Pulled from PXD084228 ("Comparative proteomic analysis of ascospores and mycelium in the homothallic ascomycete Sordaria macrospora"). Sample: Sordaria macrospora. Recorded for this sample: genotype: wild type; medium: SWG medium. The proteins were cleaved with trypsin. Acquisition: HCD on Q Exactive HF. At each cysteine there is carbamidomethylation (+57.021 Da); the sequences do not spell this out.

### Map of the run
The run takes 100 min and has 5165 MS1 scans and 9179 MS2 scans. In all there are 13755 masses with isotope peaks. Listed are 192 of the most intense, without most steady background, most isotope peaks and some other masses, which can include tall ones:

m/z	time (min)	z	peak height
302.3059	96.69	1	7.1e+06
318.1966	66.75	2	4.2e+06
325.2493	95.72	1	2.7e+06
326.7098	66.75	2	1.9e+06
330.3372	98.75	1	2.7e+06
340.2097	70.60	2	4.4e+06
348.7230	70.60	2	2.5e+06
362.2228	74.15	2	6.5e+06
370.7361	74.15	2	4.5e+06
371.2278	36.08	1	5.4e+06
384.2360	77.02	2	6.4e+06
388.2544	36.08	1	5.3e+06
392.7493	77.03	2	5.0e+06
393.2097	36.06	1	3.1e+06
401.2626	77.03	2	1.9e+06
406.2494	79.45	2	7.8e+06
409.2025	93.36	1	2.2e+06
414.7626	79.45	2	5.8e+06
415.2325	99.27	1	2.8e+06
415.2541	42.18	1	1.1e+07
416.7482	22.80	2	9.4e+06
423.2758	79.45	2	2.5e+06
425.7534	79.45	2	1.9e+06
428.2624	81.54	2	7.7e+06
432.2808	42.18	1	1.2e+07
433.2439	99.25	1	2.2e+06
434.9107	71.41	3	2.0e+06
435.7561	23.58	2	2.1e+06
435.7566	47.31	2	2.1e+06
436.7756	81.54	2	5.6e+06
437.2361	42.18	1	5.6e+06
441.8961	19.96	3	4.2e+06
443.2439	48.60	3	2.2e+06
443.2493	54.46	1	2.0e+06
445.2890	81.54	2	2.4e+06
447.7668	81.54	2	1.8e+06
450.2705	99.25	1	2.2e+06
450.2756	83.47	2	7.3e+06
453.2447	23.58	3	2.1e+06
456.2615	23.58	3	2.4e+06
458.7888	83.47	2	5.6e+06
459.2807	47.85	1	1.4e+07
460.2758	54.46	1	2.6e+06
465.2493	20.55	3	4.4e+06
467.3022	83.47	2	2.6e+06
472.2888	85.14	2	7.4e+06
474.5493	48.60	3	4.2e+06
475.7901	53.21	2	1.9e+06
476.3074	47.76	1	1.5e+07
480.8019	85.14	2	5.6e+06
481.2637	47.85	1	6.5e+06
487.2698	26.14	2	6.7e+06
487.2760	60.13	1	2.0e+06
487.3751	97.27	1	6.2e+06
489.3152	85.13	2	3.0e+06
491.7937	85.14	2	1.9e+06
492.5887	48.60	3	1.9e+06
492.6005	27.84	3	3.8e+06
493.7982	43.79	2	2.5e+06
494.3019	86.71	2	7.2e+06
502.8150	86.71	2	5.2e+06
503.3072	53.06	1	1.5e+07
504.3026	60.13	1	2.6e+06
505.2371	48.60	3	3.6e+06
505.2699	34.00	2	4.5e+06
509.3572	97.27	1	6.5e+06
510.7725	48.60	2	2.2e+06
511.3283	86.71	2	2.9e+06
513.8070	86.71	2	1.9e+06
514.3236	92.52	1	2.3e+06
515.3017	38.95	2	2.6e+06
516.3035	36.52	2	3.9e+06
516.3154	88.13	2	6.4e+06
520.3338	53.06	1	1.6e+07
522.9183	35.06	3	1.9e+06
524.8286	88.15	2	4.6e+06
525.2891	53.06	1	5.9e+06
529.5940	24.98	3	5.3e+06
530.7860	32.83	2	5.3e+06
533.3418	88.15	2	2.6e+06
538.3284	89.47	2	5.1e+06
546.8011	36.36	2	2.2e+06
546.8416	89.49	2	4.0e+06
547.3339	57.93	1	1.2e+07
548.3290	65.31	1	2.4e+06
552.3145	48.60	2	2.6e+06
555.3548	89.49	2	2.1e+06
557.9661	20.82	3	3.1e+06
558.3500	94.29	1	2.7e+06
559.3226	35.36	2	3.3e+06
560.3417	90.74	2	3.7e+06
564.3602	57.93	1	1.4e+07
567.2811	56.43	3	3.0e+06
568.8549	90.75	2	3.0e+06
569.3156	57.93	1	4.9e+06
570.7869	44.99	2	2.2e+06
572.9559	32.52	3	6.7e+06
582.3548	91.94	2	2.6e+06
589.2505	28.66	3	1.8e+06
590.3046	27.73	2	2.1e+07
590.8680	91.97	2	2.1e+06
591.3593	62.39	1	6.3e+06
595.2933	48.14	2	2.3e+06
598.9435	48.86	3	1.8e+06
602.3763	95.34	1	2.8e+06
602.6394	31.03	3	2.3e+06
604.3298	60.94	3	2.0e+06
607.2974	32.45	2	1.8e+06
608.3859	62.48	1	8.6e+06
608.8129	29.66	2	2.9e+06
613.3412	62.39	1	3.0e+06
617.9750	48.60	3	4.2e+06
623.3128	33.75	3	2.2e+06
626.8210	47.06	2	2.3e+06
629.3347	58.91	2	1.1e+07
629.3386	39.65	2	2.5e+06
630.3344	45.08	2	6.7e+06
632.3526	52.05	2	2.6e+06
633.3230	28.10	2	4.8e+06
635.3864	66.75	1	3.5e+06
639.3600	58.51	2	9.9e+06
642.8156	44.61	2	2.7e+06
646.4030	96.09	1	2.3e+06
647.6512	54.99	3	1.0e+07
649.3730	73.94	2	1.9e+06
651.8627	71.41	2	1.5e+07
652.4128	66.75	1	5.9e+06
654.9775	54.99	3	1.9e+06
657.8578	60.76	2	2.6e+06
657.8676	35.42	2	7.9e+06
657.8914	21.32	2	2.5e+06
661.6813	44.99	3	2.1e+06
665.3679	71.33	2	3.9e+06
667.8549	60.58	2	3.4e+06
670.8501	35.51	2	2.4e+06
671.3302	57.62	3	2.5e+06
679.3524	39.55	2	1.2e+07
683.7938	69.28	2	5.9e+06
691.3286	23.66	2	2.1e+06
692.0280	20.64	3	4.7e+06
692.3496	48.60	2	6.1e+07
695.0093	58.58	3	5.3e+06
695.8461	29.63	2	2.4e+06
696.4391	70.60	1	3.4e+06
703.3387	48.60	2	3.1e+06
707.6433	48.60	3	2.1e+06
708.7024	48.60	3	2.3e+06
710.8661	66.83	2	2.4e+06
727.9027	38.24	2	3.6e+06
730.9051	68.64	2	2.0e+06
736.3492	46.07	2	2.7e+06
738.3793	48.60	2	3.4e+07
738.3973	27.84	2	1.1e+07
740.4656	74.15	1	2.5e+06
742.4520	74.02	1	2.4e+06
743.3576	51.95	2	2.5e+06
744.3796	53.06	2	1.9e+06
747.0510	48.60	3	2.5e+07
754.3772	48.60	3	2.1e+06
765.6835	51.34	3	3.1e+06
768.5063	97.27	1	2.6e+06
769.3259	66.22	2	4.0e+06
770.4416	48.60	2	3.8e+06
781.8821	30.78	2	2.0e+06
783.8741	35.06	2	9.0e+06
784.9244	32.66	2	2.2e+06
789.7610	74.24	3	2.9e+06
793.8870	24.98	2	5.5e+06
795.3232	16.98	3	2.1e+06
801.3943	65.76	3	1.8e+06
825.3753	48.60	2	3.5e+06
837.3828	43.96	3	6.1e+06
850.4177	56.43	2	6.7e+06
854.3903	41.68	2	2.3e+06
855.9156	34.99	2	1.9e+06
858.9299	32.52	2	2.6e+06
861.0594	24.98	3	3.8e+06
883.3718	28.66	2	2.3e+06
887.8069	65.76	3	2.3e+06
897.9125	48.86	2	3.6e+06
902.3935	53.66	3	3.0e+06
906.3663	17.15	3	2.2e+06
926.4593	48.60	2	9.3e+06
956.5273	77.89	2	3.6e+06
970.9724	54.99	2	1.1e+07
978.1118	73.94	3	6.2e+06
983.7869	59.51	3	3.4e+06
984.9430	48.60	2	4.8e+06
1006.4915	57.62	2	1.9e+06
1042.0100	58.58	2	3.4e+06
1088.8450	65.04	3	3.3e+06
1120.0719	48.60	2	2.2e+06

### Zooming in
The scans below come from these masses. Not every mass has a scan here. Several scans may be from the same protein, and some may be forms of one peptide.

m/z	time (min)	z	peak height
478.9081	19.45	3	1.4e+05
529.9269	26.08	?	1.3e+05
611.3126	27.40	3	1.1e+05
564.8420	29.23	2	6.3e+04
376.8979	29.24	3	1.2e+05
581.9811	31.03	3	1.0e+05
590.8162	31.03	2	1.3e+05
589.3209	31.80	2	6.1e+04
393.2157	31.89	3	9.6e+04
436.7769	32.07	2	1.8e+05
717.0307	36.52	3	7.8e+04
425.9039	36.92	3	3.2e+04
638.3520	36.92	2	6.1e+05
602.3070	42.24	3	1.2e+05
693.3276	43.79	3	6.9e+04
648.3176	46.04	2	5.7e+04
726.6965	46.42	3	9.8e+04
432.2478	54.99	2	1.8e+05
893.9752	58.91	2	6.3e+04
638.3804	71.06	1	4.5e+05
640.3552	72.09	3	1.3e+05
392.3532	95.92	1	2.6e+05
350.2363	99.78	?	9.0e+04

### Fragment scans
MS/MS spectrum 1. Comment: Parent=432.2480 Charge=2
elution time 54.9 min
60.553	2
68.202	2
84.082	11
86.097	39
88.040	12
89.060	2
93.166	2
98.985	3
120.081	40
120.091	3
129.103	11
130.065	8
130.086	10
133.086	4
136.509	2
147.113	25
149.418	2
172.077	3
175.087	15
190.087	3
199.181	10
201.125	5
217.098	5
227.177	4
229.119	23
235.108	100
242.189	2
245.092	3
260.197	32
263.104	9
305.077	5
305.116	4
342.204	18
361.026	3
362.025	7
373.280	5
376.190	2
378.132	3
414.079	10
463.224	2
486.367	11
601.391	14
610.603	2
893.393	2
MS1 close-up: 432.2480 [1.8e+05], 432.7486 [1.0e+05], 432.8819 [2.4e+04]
Suggested sequence: DFDLIIK
How sure: 99%
Competing matches: none in contention
Peak annotations:
y1 147.11
y2 260.20
y3 373.28
y4 486.37
y5 601.39
b2 263.10
b3 378.13
y1-H2O 129.10
y1-NH3 130.09
y2-H2O 242.19
b2-H2O 245.09
a1 88.04
a2 235.11
internal LI-CO 199.18
internal DL-CO 201.13
internal LI 227.18
internal DL 229.12
internal DLI 342.20
internal FDL 376.19
imm. K-NH3 84.08
imm. L/I 86.10
imm. F 120.08

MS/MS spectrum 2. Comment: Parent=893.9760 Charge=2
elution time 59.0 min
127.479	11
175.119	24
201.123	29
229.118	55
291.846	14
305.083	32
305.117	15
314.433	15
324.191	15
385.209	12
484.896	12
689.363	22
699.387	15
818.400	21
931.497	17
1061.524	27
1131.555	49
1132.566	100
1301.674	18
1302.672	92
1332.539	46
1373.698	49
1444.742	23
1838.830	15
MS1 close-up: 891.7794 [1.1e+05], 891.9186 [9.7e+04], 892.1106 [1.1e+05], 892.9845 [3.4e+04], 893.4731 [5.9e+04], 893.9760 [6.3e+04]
Suggested sequence: EVIAAGIAELEGSQLER selected as M+2
How sure: 90%
Competing matches: none in contention
Peak annotations:
y1 175.12
y6 689.36
y7 818.40
y8 931.50
y10 1131.56
y12 1301.67
b2 229.12
b3-H2O 324.19
a2 201.12
y10 isotope 1132.57
y12 isotope 1302.67

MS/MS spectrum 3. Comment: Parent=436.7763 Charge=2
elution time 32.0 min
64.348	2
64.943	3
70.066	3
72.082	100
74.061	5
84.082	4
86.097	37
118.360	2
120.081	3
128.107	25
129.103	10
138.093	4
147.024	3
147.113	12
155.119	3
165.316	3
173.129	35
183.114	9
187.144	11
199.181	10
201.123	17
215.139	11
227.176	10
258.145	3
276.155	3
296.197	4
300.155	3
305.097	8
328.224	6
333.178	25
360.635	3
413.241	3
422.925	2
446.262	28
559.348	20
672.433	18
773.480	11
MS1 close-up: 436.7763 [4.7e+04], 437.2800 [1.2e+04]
Suggested sequence: VTLLLGEK
How sure: 99%
Competing matches: none in contention
Peak annotations:
y1 147.11
y2 276.16
y3 333.18
y4 446.26
y5 559.35
y6 672.43
y7 773.48
b2 201.12
y1-H2O 129.10
y2-H2O 258.15
b2-H2O 183.11
b3-H2O 296.20
a2 173.13
internal TL-CO 187.14
internal LL-CO 199.18
internal TL 215.14
internal LL 227.18
internal LGE 300.16
internal TLL 328.22
internal LLGE 413.24
imm. V 72.08
imm. T 74.06
imm. K-NH3 84.08
imm. L/I 86.10

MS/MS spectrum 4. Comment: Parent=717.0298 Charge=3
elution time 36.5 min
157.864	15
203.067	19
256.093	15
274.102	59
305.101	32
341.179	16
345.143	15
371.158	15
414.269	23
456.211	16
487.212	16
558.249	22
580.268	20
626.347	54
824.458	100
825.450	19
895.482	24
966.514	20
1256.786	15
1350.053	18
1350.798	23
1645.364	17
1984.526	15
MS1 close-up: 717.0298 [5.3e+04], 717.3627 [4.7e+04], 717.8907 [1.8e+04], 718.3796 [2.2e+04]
Suggested sequence: SDAAAAAPATADAVAAPTPDAPVK
How sure: 90%
Competing matches: none in contention
Peak annotations:
y4 414.27
y6 626.35
y9 895.48
y10 966.51
b2 203.07
b3 274.10
b6 487.21
b7 558.25
b3-H2O 256.09
internal APAT 341.18

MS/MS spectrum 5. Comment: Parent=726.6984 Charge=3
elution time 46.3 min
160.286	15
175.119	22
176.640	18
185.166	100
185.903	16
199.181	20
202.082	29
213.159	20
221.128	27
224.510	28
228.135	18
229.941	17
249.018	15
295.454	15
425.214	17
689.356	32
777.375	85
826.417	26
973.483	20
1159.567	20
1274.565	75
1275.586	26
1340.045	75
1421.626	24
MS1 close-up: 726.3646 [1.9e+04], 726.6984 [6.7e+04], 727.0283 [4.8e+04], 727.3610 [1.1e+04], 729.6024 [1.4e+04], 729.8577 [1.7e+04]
Suggested sequence: LVQNSITFN[+0.9840]GEFHDVTGAAR selected as M+1
How sure: 80%
Competing matches: LVQNSITFNGEFHDVTGAAR selected as M+2 5%
The 1 Da shift has two readings: isotope or deamidation.
Peak annotations under the best match:
y1 175.12
y7 689.36
y8 826.42
y9 973.48
y11 1159.57
y12 1274.57
y13 1421.63
b2 213.16
a2 185.17
internal NS 202.08
internal VQ 228.14

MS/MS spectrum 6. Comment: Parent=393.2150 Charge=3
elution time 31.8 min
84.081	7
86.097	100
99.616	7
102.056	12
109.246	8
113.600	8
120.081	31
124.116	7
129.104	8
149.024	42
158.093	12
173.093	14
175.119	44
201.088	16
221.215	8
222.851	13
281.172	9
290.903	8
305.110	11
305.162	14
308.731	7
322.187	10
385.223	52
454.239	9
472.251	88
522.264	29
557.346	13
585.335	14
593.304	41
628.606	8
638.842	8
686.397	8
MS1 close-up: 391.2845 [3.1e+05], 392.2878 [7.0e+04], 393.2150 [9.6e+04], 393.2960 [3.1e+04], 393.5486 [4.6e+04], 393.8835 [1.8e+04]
Suggested sequence: RLDSIAEAFR
How sure: 99%
Competing matches: none in contention
Peak annotations:
y1 175.12
y2 322.19
y4 522.26
y5 593.30
b3 385.22
b4 472.25
b5 585.34
y1-NH3 158.09
y2-NH3 305.16
b4-H2O 454.24
internal AE-CO 173.09
internal AE 201.09
imm. L/I 86.10
imm. E 102.06
imm. F 120.08

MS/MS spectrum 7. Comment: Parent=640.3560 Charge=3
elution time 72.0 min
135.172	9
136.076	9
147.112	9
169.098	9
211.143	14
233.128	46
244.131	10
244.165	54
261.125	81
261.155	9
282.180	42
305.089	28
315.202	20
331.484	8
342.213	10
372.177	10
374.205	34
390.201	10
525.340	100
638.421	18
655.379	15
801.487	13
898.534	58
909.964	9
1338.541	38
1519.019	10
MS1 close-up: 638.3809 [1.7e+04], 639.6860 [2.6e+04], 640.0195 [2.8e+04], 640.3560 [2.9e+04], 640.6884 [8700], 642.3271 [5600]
Suggested sequence: LFARSATGPPTHSAAIPPK
How sure: 90%
Competing matches: none in contention
Peak annotations:
y1 147.11
y2 244.17
y5 525.34
y7++ 342.21
b2 261.16
b7++ 374.21
internal AIP 282.18

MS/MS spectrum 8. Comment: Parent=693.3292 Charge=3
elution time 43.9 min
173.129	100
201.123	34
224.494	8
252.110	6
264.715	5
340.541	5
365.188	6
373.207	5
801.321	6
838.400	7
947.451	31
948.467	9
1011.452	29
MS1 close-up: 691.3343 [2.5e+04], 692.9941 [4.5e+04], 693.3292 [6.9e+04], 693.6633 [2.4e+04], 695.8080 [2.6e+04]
Suggested sequence: SLADDSINHLPISDYM[+15.9949]NR selected as M+1
How sure: 60%
Competing matches: none of these 40%
Peak annotations:
y6 801.32
y8 1011.45
b2 201.12
a2 173.13
internal NH 252.11

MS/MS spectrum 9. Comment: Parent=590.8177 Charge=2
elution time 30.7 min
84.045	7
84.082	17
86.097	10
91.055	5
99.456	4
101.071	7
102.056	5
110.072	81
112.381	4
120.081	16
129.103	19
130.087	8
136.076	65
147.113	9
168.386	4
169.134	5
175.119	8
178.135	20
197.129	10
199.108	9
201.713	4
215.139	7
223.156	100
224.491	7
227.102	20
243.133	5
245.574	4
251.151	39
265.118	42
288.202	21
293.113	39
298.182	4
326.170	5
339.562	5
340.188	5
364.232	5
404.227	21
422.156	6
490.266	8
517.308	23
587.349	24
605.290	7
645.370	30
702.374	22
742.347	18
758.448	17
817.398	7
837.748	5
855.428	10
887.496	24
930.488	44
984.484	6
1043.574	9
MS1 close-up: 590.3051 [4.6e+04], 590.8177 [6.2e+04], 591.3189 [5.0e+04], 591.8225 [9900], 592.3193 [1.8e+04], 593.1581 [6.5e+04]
Suggested sequence: HIIDDGLELR
How sure: 99%
Competing matches: none in contention
Peak annotations:
y1 175.12
y2 288.20
y5 587.35
y6 702.37
y7 817.40
y8 930.49
y9 1043.57
b2 251.15
b3 364.23
a2 223.16
internal LE-CO 215.14
internal LE 243.13
imm. E-H2O 84.05
imm. L/I 86.10
imm. E 102.06
imm. H 110.07
Probable second peptide in the scan: YEELQITAGR, charge 2, m/z 590.31; its peaks: b2 293.11, y4 404.23, b3 422.16, y5 517.31, y6 645.37, y7 758.45, y8 887.50

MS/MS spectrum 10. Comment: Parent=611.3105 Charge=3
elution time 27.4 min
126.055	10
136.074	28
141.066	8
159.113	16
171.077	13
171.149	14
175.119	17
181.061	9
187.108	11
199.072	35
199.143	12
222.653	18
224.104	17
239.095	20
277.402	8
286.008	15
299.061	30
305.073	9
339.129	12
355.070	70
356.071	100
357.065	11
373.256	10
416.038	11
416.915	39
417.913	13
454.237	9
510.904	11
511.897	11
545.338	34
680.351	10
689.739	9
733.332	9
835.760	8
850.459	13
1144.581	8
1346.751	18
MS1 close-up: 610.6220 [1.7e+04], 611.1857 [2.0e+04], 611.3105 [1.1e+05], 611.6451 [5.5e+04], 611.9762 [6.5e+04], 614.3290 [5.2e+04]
Suggested sequence: unknown

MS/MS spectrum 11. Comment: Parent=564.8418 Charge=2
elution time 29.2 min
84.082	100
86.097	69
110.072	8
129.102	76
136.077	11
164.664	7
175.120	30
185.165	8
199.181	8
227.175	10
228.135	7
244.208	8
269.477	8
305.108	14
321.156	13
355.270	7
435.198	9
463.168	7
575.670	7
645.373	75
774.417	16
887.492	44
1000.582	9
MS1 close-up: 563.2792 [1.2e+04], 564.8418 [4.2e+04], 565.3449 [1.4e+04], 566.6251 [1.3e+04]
Suggested sequence: KLLEPYLPR
How sure: 90%
Competing matches: none in contention
Peak annotations:
y1 175.12
y5 645.37
y6 774.42
y7 887.49
y8 1000.58
b3 355.27
internal LL-CO 199.18
internal LL 227.18
imm. K-NH3 84.08
imm. L/I 86.10
imm. Y 136.08

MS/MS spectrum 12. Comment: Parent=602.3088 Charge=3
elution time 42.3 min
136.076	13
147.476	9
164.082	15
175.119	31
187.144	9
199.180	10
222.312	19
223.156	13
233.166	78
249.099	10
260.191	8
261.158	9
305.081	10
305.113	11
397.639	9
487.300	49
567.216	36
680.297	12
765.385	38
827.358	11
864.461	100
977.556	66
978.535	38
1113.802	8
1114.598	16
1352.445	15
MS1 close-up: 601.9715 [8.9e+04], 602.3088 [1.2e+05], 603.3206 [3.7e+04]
Suggested sequence: LFN[+0.9840]GEQHIVYDQALR selected as M+1
How sure: 85%
Competing matches: none of these 15%
Peak annotations:
y1 175.12
y4 487.30
y6 765.39
y7 864.46
y8 977.56
y9 1114.60
b2 261.16
b7 827.36
a2 233.17
imm. Y 136.08

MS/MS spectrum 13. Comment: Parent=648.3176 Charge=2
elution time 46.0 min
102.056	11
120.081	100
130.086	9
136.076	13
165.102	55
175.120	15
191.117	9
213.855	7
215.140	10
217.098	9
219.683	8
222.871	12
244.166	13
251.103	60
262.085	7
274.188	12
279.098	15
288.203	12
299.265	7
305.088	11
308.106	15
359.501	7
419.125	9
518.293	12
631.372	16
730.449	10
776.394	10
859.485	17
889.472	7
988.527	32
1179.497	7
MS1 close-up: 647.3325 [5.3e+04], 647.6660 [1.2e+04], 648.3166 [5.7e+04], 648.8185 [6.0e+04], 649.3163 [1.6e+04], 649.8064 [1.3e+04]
Suggested sequence: FCEEVLTELR
How sure: 99%
Competing matches: none in contention
Peak annotations:
y1 175.12
y2 288.20
y4 518.29
y5 631.37
y6 730.45
y7 859.49
y8 988.53
b2 308.11
internal LT 215.14
internal CEE 419.13
imm. E 102.06
imm. F 120.08

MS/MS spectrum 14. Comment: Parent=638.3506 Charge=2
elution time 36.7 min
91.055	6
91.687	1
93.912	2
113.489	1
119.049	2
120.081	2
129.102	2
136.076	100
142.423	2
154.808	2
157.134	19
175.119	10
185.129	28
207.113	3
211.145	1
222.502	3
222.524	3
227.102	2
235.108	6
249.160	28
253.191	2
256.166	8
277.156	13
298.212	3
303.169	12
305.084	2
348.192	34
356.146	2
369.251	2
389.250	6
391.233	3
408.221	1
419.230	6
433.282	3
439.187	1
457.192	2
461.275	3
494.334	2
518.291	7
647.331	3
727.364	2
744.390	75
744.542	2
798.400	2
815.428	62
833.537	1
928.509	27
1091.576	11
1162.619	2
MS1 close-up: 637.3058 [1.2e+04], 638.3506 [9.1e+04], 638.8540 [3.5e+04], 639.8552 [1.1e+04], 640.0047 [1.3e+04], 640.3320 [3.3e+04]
Suggested sequence: LAYIAPEETIR
How sure: 99%
Competing matches: none in contention
Peak annotations:
y1 175.12
y3 389.25
y4 518.29
y5 647.33
y6 744.39
y7 815.43
y7++ 408.22
y8 928.51
y9 1091.58
y10 1162.62
b2 185.13
b3 348.19
b4 461.28
y6-NH3 727.36
y7-NH3 798.40
a2 157.13
a4 433.28
internal AY-CO 207.11
internal PE 227.10
internal AY 235.11
internal YI-CO 249.16
internal YI 277.16
internal PEE 356.15
internal AYIA 419.23
internal PEET 457.19
imm. Y 136.08

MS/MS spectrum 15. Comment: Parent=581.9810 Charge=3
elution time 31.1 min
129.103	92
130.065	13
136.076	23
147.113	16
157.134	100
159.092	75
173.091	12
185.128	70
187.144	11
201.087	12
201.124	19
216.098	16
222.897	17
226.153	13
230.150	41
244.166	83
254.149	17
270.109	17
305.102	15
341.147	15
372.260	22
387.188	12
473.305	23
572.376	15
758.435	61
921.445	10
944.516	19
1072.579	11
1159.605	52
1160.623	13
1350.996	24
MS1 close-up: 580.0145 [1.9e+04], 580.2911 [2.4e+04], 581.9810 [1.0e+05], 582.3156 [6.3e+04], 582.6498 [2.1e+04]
Suggested sequence: IAEGTISQWGEVTKPK
How sure: 99%
Competing matches: none in contention
Peak annotations:
y1 147.11
y2 244.17
y3 372.26
y4 473.31
y5 572.38
y7 758.44
y8 944.52
y9 1072.58
y10 1159.61
b2 185.13
y1-H2O 129.10
y2-H2O 226.15
a2 157.13
internal AE-CO 173.09
internal AE 201.09
internal IS 201.12
internal SQ 216.10
internal TK 230.15
internal GEVT 387.19
imm. W 159.09

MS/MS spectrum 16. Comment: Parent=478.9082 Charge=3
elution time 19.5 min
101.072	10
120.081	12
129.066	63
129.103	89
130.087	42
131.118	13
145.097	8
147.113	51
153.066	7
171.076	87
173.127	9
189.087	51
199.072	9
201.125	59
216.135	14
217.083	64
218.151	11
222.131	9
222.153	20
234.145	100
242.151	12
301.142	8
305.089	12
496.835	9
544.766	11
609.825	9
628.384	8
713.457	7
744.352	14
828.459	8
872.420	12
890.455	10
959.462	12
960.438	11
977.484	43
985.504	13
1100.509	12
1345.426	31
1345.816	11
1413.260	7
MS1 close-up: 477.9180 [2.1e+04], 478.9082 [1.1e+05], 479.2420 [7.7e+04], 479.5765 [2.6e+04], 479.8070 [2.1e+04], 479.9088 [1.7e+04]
Suggested sequence: TDLQSLREEESK
How sure: 90%
Competing matches: none in contention
Peak annotations:
y1 147.11
y2 234.15
y7 890.46
y8 977.48
y10++ 609.83
b2 217.08
y1-H2O 129.10
y1-NH3 130.09
y2-H2O 216.14
y8-H2O 959.46
y9-NH3++ 544.77
b2-H2O 199.07
a2 189.09
internal SL-CO 173.13
internal SL 201.13
internal LQ 242.15
imm. Q 101.07

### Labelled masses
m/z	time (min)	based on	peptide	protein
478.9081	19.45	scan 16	TDLQSLREEESK	TATA-binding protein interacting (TIP20) domain-containing protein (A0A8S8ZMD9)
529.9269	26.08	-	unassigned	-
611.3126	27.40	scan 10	unassigned	-
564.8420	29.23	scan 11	KLLEPYLPR	-
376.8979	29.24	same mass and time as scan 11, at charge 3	KLLEPYLPR	-
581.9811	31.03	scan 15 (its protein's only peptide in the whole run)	IAEGTISQWGEVTKPK	RNA polymerase II degradation factor 1 (A0A8S9A1L1) (rests on one peptide)
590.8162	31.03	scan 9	HIIDDGLELR	TATA-binding protein interacting (TIP20) domain-containing protein (A0A8S8ZMD9)
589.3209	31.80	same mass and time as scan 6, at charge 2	RLDSIAEAFR	TATA-binding protein interacting (TIP20) domain-containing protein (A0A8S8ZMD9)
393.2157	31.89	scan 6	RLDSIAEAFR	TATA-binding protein interacting (TIP20) domain-containing protein (A0A8S8ZMD9)
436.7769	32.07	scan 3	VTLLLGEK	TATA-binding protein interacting (TIP20) domain-containing protein (A0A8S8ZMD9)
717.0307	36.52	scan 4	SDAAAAAPATADAVAAPTPDAPVK	Uncharacterized protein (A0A8S8ZDZ7)
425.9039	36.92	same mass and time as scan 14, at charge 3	LAYIAPEETIR	TATA-binding protein interacting (TIP20) domain-containing protein (A0A8S8ZMD9)
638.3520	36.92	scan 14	LAYIAPEETIR	TATA-binding protein interacting (TIP20) domain-containing protein (A0A8S8ZMD9)
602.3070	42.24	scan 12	LFN[+0.9840]GEQHIVYDQALR selected as M+1	Uncharacterized protein (A0A8S8ZDZ7)
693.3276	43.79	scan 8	SLADDSINHLPISDYM[+15.9949]NR selected as M+1 (uncertain)	Uncharacterized protein (A0A8S8ZDZ7), if the peptide is right
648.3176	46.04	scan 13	FCEEVLTELR	Uncharacterized protein (A0A8S8ZDZ7)
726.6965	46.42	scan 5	LVQNSITFN[+0.9840]GEFHDVTGAAR selected as M+1 (uncertain)	Uncharacterized protein (A0A8S8ZDZ7)
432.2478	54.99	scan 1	DFDLIIK	Uncharacterized protein (A0A8S8ZDZ7)
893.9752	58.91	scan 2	EVIAAGIAELEGSQLER selected as M+2	Uncharacterized protein (A0A8S8ZDZ7)
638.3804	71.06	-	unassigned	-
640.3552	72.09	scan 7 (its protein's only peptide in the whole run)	LFARSATGPPTHSAAIPPK	RNA-dependent RNA polymerase (A0A8S8ZY71) (rests on one peptide)
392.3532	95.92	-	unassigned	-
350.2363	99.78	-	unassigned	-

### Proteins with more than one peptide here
- Scans 1, 2, 4, 5, 12 and 13: 6 peptides of Uncharacterized protein (SMACR_08133, A0A8S8ZDZ7). These scans cover residues 43-66, 505-524, 653-662, 718-724, 728-742 and 940-956 of its 1098 residues. Scan 8 may belong here too.
- Scans 3, 6, 9, 14 and 16: 5 peptides of TATA-binding protein interacting (TIP20) domain-containing protein (SMACR_07972, A0A8S8ZMD9). These scans cover residues 1177-1186, 1234-1254, 1283-1290 and 1332-1343 of its 1348 residues.